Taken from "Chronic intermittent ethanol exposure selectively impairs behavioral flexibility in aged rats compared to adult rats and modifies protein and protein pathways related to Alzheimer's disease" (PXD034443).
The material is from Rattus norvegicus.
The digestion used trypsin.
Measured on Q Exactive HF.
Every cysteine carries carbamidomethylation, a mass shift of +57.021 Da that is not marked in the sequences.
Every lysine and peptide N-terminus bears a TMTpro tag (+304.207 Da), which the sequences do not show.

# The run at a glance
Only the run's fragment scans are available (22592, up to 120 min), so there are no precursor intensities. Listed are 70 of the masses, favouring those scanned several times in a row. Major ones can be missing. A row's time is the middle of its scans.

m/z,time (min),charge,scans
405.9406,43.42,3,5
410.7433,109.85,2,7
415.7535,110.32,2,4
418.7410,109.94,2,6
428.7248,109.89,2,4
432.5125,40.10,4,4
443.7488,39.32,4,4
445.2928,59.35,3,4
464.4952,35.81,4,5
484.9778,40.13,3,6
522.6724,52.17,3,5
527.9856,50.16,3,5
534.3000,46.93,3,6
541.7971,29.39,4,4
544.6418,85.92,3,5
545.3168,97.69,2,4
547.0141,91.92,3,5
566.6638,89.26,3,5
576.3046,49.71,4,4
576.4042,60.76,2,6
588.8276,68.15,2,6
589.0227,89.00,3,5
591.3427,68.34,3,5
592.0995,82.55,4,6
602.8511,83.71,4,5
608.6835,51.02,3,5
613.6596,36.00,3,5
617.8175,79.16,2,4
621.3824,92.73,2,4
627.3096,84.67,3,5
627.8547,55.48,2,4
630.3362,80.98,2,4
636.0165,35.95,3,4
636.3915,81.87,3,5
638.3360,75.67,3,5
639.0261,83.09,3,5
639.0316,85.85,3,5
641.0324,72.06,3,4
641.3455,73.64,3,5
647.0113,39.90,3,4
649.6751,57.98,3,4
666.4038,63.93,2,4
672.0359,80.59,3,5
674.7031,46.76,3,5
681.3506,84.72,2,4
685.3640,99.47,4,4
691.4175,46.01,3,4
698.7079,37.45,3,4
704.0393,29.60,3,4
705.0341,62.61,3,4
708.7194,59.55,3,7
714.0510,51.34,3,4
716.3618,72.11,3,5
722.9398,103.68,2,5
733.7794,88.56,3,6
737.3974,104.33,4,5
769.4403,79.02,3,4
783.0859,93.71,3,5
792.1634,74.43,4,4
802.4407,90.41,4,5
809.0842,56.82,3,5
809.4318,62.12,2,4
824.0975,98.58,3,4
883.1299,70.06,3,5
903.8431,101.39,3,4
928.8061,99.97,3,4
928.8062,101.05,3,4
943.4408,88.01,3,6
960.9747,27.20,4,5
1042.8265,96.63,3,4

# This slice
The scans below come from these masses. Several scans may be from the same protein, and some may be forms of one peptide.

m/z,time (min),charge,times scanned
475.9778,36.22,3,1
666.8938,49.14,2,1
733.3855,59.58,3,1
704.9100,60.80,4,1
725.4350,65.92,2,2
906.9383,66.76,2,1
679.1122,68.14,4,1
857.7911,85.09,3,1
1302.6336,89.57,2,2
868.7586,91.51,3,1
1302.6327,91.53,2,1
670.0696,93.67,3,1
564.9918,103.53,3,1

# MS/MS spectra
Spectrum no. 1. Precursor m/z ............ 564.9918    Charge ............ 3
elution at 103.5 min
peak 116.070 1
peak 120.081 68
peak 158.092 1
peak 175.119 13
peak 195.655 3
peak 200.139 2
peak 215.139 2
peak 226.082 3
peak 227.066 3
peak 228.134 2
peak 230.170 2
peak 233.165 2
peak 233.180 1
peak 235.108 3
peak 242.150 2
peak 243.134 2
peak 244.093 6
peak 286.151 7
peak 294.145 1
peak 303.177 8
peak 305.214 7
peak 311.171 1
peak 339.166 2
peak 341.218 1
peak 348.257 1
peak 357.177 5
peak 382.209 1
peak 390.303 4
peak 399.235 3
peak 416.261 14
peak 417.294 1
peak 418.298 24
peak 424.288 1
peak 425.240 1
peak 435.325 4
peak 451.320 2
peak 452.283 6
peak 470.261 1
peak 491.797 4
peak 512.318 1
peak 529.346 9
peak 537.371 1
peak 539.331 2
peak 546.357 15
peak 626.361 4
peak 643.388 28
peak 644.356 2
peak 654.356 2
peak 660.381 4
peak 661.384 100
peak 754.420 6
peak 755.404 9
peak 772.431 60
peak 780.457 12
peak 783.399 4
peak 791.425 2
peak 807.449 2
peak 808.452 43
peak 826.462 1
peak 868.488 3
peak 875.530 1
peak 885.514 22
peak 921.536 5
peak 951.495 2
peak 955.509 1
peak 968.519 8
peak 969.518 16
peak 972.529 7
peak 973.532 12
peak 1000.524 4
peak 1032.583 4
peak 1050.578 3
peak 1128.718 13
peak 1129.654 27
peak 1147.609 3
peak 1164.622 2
Match: LQDFIENLLQR
Assignment confidence: 99%
Annotation: 120.081: imm. F | 158.092: y1-NH3+ | 175.119: y1+ | 200.139: int NL-CO | 215.139: int IE-CO | 228.134: int NL | 242.150: int LQ | 243.134: int IE | 244.093: int QD | 286.151: y2-NH3+ | 303.177: y2+ | 305.214: whole tag | 339.166: int IEN-H2O | 341.218: int NLL | 357.177: int IEN | 390.303: a1+ | 399.235: y3-NH3+ | 416.261: y3+ | 418.298: b1+ | 470.261: int IENL | 512.318: y4-NH3+ | 529.346: y4+ | 546.357: b2+ | 626.361: y5-NH3+ | 643.388: y5+ | 644.356: b3-NH3+ | 661.384: b3+ | 754.420: y6-H2O+ | 755.404: y6-NH3+ | 772.431: y6+ | 780.457: a4+ | 791.425: b4-NH3+ | 808.452: b4+ | 868.488: y7-NH3+ | 885.514: y7+ | 921.536: b5+ | 1032.583: y8+ | 1050.578: b6+ | 1147.609: y9+ | 1164.622: b7+

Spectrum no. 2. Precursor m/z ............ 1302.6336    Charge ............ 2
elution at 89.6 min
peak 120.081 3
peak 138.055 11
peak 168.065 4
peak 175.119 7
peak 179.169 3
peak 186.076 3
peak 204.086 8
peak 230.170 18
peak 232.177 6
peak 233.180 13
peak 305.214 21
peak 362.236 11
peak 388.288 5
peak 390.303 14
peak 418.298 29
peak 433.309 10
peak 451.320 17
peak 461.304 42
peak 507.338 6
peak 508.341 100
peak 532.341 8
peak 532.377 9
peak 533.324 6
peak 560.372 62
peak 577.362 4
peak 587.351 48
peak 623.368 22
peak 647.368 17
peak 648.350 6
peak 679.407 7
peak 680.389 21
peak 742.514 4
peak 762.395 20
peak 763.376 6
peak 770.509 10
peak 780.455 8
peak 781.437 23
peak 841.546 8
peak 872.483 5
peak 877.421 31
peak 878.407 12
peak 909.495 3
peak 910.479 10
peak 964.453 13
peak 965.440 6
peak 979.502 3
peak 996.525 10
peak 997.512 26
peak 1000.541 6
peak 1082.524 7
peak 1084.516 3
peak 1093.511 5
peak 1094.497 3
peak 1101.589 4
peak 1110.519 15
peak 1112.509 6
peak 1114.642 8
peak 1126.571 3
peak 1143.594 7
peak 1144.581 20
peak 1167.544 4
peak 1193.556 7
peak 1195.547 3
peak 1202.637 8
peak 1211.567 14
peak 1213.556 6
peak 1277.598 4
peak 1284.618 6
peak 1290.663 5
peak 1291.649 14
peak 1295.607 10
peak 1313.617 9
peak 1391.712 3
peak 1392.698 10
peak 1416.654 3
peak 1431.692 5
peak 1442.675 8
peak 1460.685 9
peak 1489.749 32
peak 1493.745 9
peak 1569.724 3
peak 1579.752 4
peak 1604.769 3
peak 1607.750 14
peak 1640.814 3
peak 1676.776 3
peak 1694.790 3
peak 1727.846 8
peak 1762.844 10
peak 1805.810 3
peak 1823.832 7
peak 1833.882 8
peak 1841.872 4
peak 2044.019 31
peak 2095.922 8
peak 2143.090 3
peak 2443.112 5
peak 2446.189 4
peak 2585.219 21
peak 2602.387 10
Match: INDDDSFTTFFSETGN[+0.9840]GK
Assignment confidence: 99%
Annotation: 120.081: imm. F | 305.214: whole tag | 390.303: a1+ | 418.298: b1+ | 433.309: y1-H2O+ | 451.320: y1+ | 508.341: y2+ | 532.341: b2+ | 623.368: y3+ | 647.368: b3+ | 680.389: y4+ | 762.395: b4+ | 781.437: y5+ | 877.421: b5+ | 910.479: y6+ | 964.453: b6+ | 979.502: y7-H2O+ | 997.512: y7+ | 1093.511: b7-H2O+ | 1094.497: b7-NH3+ | 1126.571: y8-H2O+ | 1144.581: y8+ | 1195.547: b8-NH3+ | 1291.649: y9+ | 1295.607: b9-H2O+ | 1313.617: b9+ | 1392.698: y10+ | 1442.675: b10-H2O+ | 1460.685: b10+ | 1493.745: y11+ | 1579.752: a11+ | 1607.750: b11+ | 1640.814: y12+ | 1676.776: b12-H2O+ | 1694.790: b12+ | 1727.846: y13+ | 1805.810: b13-H2O+ | 1823.832: b13+

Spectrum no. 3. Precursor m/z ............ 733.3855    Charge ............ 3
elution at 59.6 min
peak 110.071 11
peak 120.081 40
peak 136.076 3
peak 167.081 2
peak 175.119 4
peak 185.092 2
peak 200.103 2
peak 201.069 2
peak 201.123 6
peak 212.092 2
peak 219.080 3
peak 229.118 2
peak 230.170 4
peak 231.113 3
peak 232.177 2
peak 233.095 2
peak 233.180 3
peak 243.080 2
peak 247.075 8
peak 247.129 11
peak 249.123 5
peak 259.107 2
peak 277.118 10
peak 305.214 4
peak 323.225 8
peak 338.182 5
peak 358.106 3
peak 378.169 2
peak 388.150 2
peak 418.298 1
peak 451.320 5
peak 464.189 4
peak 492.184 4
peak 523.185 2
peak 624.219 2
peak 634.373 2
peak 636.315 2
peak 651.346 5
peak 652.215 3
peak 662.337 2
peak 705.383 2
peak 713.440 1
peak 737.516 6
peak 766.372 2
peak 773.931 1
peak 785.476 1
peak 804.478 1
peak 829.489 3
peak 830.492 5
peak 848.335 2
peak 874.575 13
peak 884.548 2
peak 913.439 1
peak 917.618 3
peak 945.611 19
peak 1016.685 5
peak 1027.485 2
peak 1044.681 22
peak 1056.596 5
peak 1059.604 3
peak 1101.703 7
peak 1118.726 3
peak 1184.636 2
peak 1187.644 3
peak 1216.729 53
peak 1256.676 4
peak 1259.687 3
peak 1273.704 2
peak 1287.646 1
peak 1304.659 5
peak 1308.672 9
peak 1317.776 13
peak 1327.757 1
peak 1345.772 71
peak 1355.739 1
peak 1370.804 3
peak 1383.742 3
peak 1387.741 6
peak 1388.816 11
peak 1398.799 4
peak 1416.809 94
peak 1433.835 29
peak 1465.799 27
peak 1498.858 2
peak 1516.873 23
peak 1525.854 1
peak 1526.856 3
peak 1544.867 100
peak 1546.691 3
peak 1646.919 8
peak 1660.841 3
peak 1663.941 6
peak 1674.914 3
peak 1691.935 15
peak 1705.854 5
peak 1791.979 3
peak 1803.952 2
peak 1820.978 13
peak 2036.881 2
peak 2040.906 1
Match: KHAVGDEAQFEMDI
Assignment confidence: 99%
Annotation: 110.071: imm. H | 120.081: imm. F | 200.103: int AQ | 219.080: int MD-CO | 229.118: y2-H2O+ | 247.075: int MD | 247.129: y2+ | 249.123: int FE-CO | 259.107: int FE-H2O | 277.118: int FE | 305.214: whole tag | 378.169: y3+ | 523.185: int FEMD | 737.516: b1+ | 874.575: b2+ | 917.618: a3+ | 945.611: b3+ | 1016.685: a4+ | 1044.681: b4+ | 1101.703: b5+ | 1216.729: b6+ | 1317.776: a7+ | 1327.757: b7-H2O+ | 1345.772: b7+ | 1388.816: a8+ | 1398.799: b8-H2O+ | 1416.809: b8+ | 1516.873: a9+ | 1526.856: b9-H2O+ | 1544.867: b9+ | 1663.941: a10+ | 1674.914: b10-NH3+ | 1691.935: b10+ | 1803.952: b11-NH3+ | 1820.978: b11+

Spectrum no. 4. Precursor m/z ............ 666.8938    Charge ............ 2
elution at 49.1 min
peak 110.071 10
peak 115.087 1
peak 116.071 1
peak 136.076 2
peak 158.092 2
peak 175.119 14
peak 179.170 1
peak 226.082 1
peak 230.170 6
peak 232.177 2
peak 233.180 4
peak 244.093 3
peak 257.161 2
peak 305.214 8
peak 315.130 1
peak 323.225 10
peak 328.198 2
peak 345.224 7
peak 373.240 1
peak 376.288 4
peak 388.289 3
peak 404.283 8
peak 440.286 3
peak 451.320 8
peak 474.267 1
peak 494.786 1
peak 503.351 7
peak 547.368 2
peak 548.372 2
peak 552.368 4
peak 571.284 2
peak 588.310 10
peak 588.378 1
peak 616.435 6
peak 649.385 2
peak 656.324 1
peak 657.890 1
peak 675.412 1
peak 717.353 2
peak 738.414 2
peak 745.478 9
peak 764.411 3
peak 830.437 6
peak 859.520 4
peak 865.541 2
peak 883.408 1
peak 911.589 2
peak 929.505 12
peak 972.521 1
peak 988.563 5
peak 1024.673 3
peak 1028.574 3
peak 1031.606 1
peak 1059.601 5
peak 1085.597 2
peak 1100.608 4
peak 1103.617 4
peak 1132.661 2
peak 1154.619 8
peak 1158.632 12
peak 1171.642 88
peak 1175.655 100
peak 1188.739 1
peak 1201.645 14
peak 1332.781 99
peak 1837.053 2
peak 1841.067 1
Match: VVLENEAVR
Assignment confidence: 99%
Annotation: 158.092: y1-NH3+ | 175.119: y1+ | 257.161: y2-NH3+ | 305.214: whole tag | 315.130: int NEA | 328.198: y3-NH3+ | 345.224: y3+ | 376.288: a1+ | 404.283: b1+ | 474.267: y4+ | 503.351: b2+ | 571.284: y5-NH3+ | 588.310: y5+ | 616.435: b3+ | 657.890: parent-H2O++ | 717.353: y6+ | 745.478: b4+ | 830.437: y7+ | 859.520: b5+ | 929.505: y8+ | 988.563: b6+ | 1031.606: a7+ | 1059.601: b7+ | 1332.781: parent+

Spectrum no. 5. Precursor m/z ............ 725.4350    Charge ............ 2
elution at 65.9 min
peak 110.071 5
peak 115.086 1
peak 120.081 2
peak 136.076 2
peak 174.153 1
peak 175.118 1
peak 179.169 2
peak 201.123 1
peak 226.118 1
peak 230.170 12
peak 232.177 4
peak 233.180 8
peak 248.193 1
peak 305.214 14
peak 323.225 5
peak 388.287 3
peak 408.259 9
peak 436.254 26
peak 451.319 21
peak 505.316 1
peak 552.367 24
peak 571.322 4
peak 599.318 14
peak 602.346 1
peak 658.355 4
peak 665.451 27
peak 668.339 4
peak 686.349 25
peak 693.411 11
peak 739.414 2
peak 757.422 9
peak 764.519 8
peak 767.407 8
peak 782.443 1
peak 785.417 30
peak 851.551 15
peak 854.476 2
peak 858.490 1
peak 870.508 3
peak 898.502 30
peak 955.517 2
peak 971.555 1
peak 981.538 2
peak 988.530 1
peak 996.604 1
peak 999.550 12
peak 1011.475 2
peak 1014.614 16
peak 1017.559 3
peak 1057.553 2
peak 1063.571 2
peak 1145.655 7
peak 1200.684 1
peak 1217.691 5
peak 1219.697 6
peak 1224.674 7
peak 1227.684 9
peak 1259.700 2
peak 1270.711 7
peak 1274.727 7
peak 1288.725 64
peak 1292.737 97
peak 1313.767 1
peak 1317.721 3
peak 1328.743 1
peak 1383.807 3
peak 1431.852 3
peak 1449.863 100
Match: MYSVLTK
Assignment confidence: 99%
Annotation: 136.076: imm. Y | 305.214: whole tag | 408.259: a1+ | 436.254: b1+ | 451.319: y1+ | 552.367: y2+ | 571.322: a2+ | 599.318: b2+ | 658.355: a3+ | 665.451: y3+ | 668.339: b3-H2O+ | 686.349: b3+ | 757.422: a4+ | 764.519: y4+ | 767.407: b4-H2O+ | 785.417: b4+ | 851.551: y5+ | 870.508: a5+ | 898.502: b5+ | 971.555: a6+ | 981.538: b6-H2O+ | 996.604: y6-H2O+ | 999.550: b6+ | 1014.614: y6+ | 1449.863: parent+

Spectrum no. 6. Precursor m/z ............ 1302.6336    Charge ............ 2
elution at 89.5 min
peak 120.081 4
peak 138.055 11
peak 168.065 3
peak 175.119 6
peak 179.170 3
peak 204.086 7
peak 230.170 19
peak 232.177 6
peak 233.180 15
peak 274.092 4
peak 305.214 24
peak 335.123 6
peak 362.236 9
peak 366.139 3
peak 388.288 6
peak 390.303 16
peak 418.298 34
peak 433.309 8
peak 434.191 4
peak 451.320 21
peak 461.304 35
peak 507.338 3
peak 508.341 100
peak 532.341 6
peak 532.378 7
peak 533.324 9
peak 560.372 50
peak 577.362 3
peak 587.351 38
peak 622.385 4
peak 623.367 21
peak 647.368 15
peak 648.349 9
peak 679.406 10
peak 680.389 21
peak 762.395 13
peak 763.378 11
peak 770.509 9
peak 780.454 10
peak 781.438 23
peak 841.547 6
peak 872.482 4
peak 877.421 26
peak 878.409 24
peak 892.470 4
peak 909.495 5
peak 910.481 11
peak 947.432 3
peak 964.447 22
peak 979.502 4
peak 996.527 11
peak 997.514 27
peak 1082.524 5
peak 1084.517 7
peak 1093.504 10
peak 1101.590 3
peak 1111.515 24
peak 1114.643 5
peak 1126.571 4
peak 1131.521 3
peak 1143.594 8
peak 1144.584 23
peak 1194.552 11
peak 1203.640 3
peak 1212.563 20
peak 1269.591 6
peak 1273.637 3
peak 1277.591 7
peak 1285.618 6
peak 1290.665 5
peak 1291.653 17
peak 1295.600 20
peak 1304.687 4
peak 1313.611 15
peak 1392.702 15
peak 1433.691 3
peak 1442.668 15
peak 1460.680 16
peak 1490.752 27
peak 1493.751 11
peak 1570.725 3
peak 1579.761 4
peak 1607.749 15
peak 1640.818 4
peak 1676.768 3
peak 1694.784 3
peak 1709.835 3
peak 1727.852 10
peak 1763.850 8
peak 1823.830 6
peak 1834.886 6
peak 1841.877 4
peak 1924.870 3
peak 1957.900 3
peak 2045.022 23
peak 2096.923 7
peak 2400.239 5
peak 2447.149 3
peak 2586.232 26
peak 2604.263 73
Same precursor as scan 2 and at about the same time. The peaks in common include that scan's y6+, y7+, y8+, y9+, y10+, y11+, y12+ and y13+.
Match: INDDDSFTTFFSETGN[+0.9840]GK
Assignment confidence: 98%
Annotation: 120.081: imm. F | 305.214: whole tag | 390.303: a1+ | 418.298: b1+ | 433.309: y1-H2O+ | 451.320: y1+ | 508.341: y2+ | 532.341: b2+ | 623.367: y3+ | 647.368: b3+ | 680.389: y4+ | 762.395: b4+ | 781.438: y5+ | 877.421: b5+ | 892.470: y6-H2O+ | 910.481: y6+ | 947.432: b6-NH3+ | 964.447: b6+ | 979.502: y7-H2O+ | 997.514: y7+ | 1093.504: b7-H2O+ | 1111.515: b7+ | 1126.571: y8-H2O+ | 1144.584: y8+ | 1194.552: b8-H2O+ | 1212.563: b8+ | 1273.637: y9-H2O+ | 1285.618: a9+ | 1291.653: y9+ | 1295.600: b9-H2O+ | 1313.611: b9+ | 1392.702: y10+ | 1442.668: b10-H2O+ | 1460.680: b10+ | 1493.751: y11+ | 1579.761: a11+ | 1607.749: b11+ | 1640.818: y12+ | 1676.768: b12-H2O+ | 1694.784: b12+ | 1709.835: y13-H2O+ | 1727.852: y13+ | 1823.830: b13+ | 1924.870: b14+ | 1957.900: y15+ | 2096.923: b16+ | 2604.263: parent+

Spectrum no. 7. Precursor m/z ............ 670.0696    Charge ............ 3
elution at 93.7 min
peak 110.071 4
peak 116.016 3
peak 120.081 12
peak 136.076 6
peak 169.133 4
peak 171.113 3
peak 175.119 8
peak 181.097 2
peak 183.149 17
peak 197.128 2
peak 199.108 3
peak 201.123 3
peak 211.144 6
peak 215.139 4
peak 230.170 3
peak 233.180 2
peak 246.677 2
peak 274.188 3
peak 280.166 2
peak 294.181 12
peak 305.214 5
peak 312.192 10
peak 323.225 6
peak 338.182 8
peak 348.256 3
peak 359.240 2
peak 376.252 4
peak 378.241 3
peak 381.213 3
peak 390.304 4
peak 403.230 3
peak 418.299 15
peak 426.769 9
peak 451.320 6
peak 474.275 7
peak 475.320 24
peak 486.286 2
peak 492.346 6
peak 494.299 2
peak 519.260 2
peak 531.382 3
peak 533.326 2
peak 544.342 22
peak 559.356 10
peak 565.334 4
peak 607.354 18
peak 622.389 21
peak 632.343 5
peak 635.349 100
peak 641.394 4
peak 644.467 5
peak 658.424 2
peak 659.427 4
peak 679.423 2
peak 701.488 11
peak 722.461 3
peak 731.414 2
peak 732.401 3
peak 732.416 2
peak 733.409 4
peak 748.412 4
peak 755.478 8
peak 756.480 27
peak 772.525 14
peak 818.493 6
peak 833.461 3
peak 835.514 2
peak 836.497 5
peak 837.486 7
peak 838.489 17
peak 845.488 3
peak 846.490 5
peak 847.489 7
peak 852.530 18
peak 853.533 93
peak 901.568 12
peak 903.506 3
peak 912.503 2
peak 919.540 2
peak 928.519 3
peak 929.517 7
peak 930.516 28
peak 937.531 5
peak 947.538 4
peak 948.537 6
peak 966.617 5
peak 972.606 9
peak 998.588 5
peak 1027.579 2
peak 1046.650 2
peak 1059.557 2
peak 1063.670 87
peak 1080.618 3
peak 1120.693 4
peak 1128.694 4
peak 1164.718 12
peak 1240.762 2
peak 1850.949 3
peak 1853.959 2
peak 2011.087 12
Match: IGCPLTPLPPVSIAIR
Assignment confidence: 99%
Annotation: 175.119: y1+ | 294.181: int PPV | 305.214: whole tag | 312.192: int PLT | 359.240: y3+ | 378.241: y7++ | 381.213: int PPVS | 390.304: a1+ | 418.299: b1+ | 426.769: y8++ | 475.320: b2+ | 494.299: int PPVSI | 559.356: y5+ | 565.334: int PPVSIA | 607.354: a3+ | 635.349: b3+ | 641.394: y6-NH3+ | 658.424: y6+ | 732.401: b4+ | 755.478: y7+ | 845.488: b5+ | 852.530: y8+ | 928.519: b6-H2O+

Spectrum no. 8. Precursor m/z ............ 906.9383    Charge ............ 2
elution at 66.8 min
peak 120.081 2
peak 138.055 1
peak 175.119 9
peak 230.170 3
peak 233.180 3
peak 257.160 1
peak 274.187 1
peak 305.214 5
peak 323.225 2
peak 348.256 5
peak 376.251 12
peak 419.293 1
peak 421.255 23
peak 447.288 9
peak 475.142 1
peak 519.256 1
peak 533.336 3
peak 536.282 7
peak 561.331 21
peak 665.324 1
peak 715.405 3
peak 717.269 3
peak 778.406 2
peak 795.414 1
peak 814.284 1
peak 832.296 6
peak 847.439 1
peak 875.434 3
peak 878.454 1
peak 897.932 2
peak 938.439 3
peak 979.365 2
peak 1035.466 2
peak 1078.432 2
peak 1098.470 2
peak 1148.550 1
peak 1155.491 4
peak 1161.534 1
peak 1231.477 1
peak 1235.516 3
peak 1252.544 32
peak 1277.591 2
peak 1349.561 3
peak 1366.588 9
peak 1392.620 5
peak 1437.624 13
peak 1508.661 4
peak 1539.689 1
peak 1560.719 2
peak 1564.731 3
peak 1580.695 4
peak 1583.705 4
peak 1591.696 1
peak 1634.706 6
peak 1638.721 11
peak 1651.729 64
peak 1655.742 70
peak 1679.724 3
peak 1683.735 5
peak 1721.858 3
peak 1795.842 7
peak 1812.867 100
Match: AANPGCCLEDFVR
Assignment confidence: 99%
Annotation: 120.081: imm. F | 175.119: y1+ | 257.160: y2-NH3+ | 274.187: y2+ | 305.214: whole tag | 348.256: a1+ | 376.251: b1+ | 419.293: a2+ | 421.255: y3+ | 447.288: b2+ | 475.142: int PGCC | 519.256: y4-NH3+ | 533.336: a3+ | 536.282: y4+ | 561.331: b3+ | 665.324: y5+ | 715.405: b5+ | 717.269: int PGCCLE | 778.406: y6+ | 847.439: a6+ | 875.434: b6+ | 897.932: parent-H2O++ | 938.439: y7+ | 1035.466: b7+ | 1098.470: y8+ | 1148.550: b8+ | 1155.491: y9+ | 1235.516: y10-NH3+ | 1252.544: y10+ | 1277.591: b9+ | 1349.561: y11-NH3+ | 1366.588: y11+ | 1392.620: b10+ | 1437.624: y12+ | 1539.689: b11+ | 1812.867: parent+

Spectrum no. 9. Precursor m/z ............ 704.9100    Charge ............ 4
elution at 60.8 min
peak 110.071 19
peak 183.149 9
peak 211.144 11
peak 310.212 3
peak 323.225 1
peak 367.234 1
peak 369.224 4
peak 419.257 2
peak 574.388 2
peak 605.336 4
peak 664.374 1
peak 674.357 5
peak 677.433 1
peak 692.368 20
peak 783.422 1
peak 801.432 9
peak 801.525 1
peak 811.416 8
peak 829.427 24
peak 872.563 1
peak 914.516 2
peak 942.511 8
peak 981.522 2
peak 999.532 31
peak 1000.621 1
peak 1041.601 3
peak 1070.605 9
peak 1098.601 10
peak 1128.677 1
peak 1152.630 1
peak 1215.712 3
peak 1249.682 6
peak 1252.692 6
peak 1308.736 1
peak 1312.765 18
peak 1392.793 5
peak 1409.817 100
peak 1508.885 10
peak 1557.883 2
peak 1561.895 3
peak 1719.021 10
Match: NWSHLGVPIVPPSQQAKPPR
Assignment confidence: 99%
Annotation: 110.071: imm. H | 183.149: int PI-CO | 211.144: int PI | 310.212: int VPI | 367.234: int LGVP | 369.224: y3+ | 419.257: b1+ | 605.336: b2+ | 664.374: a3+ | 674.357: b3-H2O+ | 692.368: b3+ | 801.432: a4+ | 801.525: y4+ | 811.416: b4-H2O+ | 829.427: b4+ | 872.563: y5+ | 914.516: a5+ | 942.511: b5+ | 981.522: b6-H2O+ | 999.532: b6+ | 1000.621: y6+ | 1070.605: a7+ | 1098.601: b7+ | 1128.677: y7+ | 1215.712: y8+ | 1308.736: b9+ | 1312.765: y9+ | 1392.793: y10-NH3+ | 1409.817: y10+ | 1508.885: y11+ | 1719.021: y13+

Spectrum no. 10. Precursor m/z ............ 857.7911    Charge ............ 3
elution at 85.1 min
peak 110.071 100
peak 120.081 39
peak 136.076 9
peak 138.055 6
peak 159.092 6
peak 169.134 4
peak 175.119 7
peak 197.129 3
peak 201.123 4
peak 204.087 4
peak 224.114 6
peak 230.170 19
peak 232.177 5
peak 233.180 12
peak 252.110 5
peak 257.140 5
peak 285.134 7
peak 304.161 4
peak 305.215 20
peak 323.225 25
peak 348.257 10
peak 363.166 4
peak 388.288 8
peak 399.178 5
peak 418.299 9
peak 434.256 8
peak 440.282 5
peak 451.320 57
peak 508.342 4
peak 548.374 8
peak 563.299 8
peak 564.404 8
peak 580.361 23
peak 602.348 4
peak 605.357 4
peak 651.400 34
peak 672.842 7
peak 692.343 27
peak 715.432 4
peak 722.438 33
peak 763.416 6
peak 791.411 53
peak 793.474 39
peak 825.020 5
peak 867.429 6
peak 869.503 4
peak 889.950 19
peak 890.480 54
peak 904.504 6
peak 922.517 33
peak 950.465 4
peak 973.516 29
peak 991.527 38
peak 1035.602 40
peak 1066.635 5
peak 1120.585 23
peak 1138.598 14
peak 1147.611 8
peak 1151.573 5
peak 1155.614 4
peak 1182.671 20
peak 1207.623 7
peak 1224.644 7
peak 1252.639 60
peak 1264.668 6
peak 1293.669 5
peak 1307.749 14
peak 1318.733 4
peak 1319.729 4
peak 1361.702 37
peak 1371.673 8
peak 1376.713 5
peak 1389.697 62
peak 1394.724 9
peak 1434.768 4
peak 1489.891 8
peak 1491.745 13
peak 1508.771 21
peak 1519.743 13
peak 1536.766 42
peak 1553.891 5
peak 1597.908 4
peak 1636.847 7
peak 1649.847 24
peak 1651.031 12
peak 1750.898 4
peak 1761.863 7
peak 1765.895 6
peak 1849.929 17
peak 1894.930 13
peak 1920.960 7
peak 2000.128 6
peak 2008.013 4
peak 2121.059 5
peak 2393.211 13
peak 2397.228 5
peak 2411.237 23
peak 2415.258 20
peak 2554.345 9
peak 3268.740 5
Match: EEEVVTFNHFLEAAAEK
Assignment confidence: 99%
Annotation: 110.071: imm. H | 120.081: imm. F | 201.123: int VT | 224.114: int NH-CO | 252.110: int NH | 257.140: int HF-CO | 285.134: int HF | 305.215: whole tag | 363.166: int TFN | 399.178: int FNH | 434.256: b1+ | 451.320: y1+ | 563.299: b2+ | 580.361: y2+ | 651.400: y3+ | 692.343: b3+ | 722.438: y4+ | 763.416: a4+ | 791.411: b4+ | 793.474: y5+ | 889.950: b12++ | 890.480: b5+ | 904.504: y6-H2O+ | 922.517: y6+ | 973.516: b6-H2O+ | 991.527: b6+ | 1035.602: y7+ | 1120.585: b7-H2O+ | 1138.598: b7+ | 1182.671: y8+ | 1224.644: a8+ | 1252.639: b8+ | 1319.729: y9+ | 1361.702: a9+ | 1389.697: b9+ | 1508.771: a10+ | 1519.743: b10-NH3+ | 1536.766: b10+ | 1649.847: b11+ | 1761.863: b12-NH3+ | 1849.929: b13+ | 1920.960: b14+ | 2121.059: b16+

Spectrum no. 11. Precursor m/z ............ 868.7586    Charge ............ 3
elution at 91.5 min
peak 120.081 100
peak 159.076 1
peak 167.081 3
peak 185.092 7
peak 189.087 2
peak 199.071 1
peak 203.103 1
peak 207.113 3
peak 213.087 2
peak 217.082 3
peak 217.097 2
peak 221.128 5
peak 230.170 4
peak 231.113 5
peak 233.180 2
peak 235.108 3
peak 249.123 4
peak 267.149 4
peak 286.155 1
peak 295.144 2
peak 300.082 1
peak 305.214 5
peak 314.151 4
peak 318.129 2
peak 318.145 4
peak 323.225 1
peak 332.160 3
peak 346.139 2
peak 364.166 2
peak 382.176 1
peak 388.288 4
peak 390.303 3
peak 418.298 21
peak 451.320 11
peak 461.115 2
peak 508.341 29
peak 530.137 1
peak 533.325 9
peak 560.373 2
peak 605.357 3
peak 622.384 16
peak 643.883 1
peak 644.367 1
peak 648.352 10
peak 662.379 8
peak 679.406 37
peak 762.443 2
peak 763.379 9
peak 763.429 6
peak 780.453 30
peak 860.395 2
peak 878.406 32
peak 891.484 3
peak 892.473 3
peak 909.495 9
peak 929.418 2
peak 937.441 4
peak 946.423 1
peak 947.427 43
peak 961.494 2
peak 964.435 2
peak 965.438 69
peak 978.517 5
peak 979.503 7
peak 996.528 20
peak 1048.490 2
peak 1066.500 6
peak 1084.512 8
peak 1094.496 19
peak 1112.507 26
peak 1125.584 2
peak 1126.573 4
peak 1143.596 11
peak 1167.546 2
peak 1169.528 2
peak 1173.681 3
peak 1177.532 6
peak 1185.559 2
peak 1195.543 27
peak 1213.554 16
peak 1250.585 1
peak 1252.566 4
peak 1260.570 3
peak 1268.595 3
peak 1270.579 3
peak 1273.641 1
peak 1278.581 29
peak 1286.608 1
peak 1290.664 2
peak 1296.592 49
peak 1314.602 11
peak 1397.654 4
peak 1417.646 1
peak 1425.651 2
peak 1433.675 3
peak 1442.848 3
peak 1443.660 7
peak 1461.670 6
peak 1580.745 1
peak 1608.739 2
The same neutral mass as scan 2, at another charge, but 2 min later. A modification may sit on another residue here, which would move the fragments between the two sites. The peaks in common include that scan's b1+, y1+ and y2+.
Match: IN[+0.9840]DDDSFTTFFSETGNGK
Assignment confidence: 99%
Annotation: 120.081: imm. F | 159.076: int TG | 185.092: int TT-H2O | 189.087: int SE-CO | 199.071: int SE-H2O | 203.103: int TT | 207.113: int SF-CO | 217.082: int SE | 217.097: int SF-H2O | 221.128: int FT-CO | 231.113: int FT-H2O | 235.108: int SF | 249.123: int FT | 267.149: int FF-CO | 295.144: int FF | 305.214: whole tag | 318.129: int SET | 364.166: int FFS-H2O | 382.176: int FFS | 390.303: a1+ | 418.298: b1+ | 451.320: y1+ | 461.115: int N[+0.9840]DDD | 508.341: y2+ | 533.325: b2+ | 605.357: y3-NH3+ | 622.384: y3+ | 648.352: b3+ | 662.379: y4-NH3+ | 679.406: y4+ | 762.443: y5-H2O+ | 763.379: b4+ | 763.429: y5-NH3+ | 780.453: y5+ | 860.395: b5-H2O+ | 878.406: b5+ | 891.484: y6-H2O+ | 892.473: y6-NH3+ | 909.495: y6+ | 937.441: a6+ | 947.427: b6-H2O+ | 965.438: b6+ | 978.517: y7-H2O+ | 979.503: y7-NH3+ | 996.528: y7+ | 1084.512: a7+ | 1094.496: b7-H2O+ | 1112.507: b7+ | 1125.584: y8-H2O+ | 1126.573: y8-NH3+ | 1143.596: y8+ | 1185.559: a8+ | 1195.543: b8-H2O+ | 1213.554: b8+ | 1273.641: y9-NH3+ | 1286.608: a9+ | 1290.664: y9+ | 1296.592: b9-H2O+ | 1314.602: b9+ | 1433.675: a10+ | 1443.660: b10-H2O+ | 1461.670: b10+ | 1580.745: a11+ | 1608.739: b11+

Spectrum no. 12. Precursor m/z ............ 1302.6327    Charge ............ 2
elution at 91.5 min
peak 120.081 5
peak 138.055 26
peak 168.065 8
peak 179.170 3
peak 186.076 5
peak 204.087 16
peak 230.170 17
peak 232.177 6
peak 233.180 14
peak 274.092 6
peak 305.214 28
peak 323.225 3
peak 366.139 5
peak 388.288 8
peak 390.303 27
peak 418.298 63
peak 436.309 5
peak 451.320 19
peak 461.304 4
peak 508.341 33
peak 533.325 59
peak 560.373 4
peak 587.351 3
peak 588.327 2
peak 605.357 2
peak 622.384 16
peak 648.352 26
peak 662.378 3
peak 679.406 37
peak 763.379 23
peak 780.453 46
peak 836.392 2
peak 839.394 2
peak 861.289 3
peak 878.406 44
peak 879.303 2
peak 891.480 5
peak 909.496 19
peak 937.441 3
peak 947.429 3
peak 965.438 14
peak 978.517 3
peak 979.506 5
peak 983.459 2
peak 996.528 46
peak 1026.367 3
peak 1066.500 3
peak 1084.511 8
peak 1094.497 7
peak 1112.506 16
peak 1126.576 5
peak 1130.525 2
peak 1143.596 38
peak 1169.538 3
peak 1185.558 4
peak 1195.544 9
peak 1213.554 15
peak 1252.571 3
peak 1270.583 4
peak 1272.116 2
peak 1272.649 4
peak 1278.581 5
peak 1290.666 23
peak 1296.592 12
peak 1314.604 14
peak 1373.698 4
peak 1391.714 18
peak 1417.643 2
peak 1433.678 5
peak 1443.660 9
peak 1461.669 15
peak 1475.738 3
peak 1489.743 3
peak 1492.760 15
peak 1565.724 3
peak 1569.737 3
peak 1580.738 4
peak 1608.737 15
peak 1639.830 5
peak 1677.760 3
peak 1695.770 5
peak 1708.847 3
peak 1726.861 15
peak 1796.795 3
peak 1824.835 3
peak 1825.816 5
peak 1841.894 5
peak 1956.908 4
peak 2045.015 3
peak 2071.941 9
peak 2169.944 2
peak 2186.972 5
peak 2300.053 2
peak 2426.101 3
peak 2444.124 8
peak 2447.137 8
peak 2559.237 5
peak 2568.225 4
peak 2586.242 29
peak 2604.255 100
The same precursor as scan 2, but 2 min later. A modification may sit on another residue here, which would move the fragments between the two sites. The peaks in common include scan 2's b1+, y1+ and y2+.
Match: IN[+0.9840]DDDSFTTFFSETGNGK
Assignment confidence: 99%
Annotation: 120.081: imm. F | 305.214: whole tag | 390.303: a1+ | 418.298: b1+ | 451.320: y1+ | 508.341: y2+ | 533.325: b2+ | 605.357: y3-NH3+ | 622.384: y3+ | 648.352: b3+ | 662.378: y4-NH3+ | 679.406: y4+ | 763.379: b4+ | 780.453: y5+ | 878.406: b5+ | 891.480: y6-H2O+ | 909.496: y6+ | 937.441: a6+ | 947.429: b6-H2O+ | 965.438: b6+ | 978.517: y7-H2O+ | 979.506: y7-NH3+ | 996.528: y7+ | 1084.511: a7+ | 1094.497: b7-H2O+ | 1112.506: b7+ | 1126.576: y8-NH3+ | 1143.596: y8+ | 1185.558: a8+ | 1195.544: b8-H2O+ | 1213.554: b8+ | 1272.649: y9-H2O+ | 1290.666: y9+ | 1296.592: b9-H2O+ | 1314.604: b9+ | 1373.698: y10-H2O+ | 1391.714: y10+ | 1433.678: a10+ | 1443.660: b10-H2O+ | 1461.669: b10+ | 1475.738: y11-NH3+ | 1492.760: y11+ | 1580.738: a11+ | 1608.737: b11+ | 1639.830: y12+ | 1677.760: b12-H2O+ | 1695.770: b12+ | 1708.847: y13-H2O+ | 1726.861: y13+ | 1841.894: y14+ | 1956.908: y15+ | 2071.941: y16+ | 2169.944: y17-NH3+ | 2186.972: y17+ | 2604.255: parent+

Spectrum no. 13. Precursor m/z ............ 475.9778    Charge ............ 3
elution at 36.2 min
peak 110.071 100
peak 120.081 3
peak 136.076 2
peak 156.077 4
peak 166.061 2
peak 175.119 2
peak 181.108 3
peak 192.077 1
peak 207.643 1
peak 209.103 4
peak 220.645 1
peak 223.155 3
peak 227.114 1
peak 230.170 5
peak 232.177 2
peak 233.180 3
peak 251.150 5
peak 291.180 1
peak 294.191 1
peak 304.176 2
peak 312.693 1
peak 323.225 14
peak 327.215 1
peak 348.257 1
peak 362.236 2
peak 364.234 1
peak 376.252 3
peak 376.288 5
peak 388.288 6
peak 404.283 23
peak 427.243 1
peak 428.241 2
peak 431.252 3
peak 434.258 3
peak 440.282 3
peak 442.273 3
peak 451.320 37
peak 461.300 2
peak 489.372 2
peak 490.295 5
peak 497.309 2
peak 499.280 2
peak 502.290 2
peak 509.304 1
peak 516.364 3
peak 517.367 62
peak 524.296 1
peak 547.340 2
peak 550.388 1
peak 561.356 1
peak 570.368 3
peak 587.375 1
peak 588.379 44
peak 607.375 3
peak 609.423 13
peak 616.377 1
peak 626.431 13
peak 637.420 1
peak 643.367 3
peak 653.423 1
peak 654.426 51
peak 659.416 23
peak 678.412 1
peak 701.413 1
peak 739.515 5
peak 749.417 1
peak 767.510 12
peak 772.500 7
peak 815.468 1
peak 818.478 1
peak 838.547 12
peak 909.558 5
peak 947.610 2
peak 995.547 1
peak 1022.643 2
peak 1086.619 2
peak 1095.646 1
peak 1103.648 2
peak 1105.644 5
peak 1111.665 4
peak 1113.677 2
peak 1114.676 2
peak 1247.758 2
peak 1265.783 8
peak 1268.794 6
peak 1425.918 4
Match: VLHLAHK
Assignment confidence: 99%
Annotation: 110.071: imm. H | 181.108: int AH-CO | 209.103: int AH | 223.155: int LH-CO | 251.150: int LH | 364.234: int LHL | 376.288: a1+ | 404.283: b1+ | 451.320: y1+ | 489.372: a2+ | 517.367: b2+ | 570.368: y2-H2O+ | 588.379: y2+ | 626.431: a3+ | 654.426: b3+ | 659.416: y3+ | 739.515: a4+ | 767.510: b4+ | 772.500: y4+ | 838.547: b5+ | 909.558: y5+ | 1022.643: y6+ | 1425.918: parent+

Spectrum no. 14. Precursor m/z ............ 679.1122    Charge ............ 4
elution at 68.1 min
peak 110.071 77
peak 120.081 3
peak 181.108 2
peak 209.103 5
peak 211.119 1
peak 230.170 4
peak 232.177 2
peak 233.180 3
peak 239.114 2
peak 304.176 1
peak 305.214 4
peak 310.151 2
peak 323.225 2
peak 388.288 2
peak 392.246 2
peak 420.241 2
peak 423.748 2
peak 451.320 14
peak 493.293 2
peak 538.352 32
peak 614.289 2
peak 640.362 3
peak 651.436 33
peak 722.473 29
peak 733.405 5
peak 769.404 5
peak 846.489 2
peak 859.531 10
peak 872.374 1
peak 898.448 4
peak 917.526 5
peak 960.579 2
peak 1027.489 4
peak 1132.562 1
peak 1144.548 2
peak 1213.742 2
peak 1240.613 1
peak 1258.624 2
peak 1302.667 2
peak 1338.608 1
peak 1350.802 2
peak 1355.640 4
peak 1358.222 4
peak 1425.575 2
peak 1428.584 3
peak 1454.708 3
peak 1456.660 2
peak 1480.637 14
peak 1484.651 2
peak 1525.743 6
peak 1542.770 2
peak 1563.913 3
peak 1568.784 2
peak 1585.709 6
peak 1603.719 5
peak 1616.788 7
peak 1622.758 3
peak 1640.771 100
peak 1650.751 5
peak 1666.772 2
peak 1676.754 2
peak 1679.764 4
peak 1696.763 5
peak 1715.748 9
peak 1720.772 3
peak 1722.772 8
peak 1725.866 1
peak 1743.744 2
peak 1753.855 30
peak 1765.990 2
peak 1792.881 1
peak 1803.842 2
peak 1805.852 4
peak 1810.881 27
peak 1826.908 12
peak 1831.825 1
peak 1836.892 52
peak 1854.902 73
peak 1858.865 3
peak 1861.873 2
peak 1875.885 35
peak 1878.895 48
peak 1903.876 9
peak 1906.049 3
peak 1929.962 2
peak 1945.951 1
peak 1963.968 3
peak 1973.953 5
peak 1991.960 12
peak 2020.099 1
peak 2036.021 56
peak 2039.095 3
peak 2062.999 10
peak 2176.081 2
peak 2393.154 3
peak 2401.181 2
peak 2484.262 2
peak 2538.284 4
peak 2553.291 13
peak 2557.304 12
Match: STFEEEGRDVADITHALSK
Assignment confidence: 99%
Annotation: 110.071: imm. H | 120.081: imm. F | 181.108: int HA-CO | 209.103: int HA | 211.119: int TH-CO | 239.114: int TH | 305.214: whole tag | 310.151: int THA | 392.246: b1+ | 451.320: y1+ | 493.293: b2+ | 538.352: y2+ | 640.362: b3+ | 651.436: y3+ | 722.473: y4+ | 769.404: b4+ | 859.531: y5+ | 898.448: b5+ | 960.579: y6+ | 1027.489: b6+ | 1240.613: b8+ | 1338.608: b9-NH3+ | 1355.640: b9+ | 1454.708: b10+ | 1525.743: b11+ | 1622.758: b12-H2O+ | 1640.771: b12+ | 1725.866: a13+ | 1753.855: b13+ | 1826.908: a14+ | 1836.892: b14-H2O+ | 1854.902: b14+ | 1963.968: a15+ | 1973.953: b15-H2O+ | 1991.960: b15+ | 2062.999: b16+ | 2176.081: b17+

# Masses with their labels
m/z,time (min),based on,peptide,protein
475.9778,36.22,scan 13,VLHLAHK,Rabggta
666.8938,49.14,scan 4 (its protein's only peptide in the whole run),VVLENEAVR,Copg2 (rests on one peptide)
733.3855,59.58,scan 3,KHAVGDEAQFEMDI,Eif4ebp2
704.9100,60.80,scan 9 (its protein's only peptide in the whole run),NWSHLGVPIVPPSQQAKPPR,Stxbp3 (rests on one peptide)
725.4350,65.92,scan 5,MYSVLTK,Rab3 GTPase-activating protein catalytic subunit (A6IBW4)
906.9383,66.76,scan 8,AANPGCCLEDFVR,Rab3 GTPase-activating protein catalytic subunit (A6IBW4)
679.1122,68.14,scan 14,STFEEEGRDVADITHALSK,Rab3 GTPase-activating protein catalytic subunit (A6IBW4)
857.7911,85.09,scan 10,EEEVVTFNHFLEAAAEK,Znf365
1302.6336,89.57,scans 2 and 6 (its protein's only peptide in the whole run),INDDDSFTTFFSETGN[+0.9840]GK,Tuba8 (rests on one peptide)
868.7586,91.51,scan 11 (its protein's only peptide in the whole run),IN[+0.9840]DDDSFTTFFSETGNGK,Tuba8 (rests on one peptide)
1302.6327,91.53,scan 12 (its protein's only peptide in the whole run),IN[+0.9840]DDDSFTTFFSETGNGK,Tuba8 (rests on one peptide)
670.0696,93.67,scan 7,IGCPLTPLPPVSIAIR,Rab3 GTPase-activating protein catalytic subunit (A6IBW4)
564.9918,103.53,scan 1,LQDFIENLLQR,Znf365

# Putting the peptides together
- Scans 1 and 10: 2 peptides of Protein ZNF365 (Znf365, Q5PQS2). These scans cover residues 248-264 and 272-282 of its 408 residues.
- Scans 5, 7, 8 and 14: 4 peptides of Rab3 GTPase-activating protein catalytic subunit (rCG_46526, A6IBW4). These scans cover residues 41-56, 173-191, 513-525 and 784-790 of its 806 residues.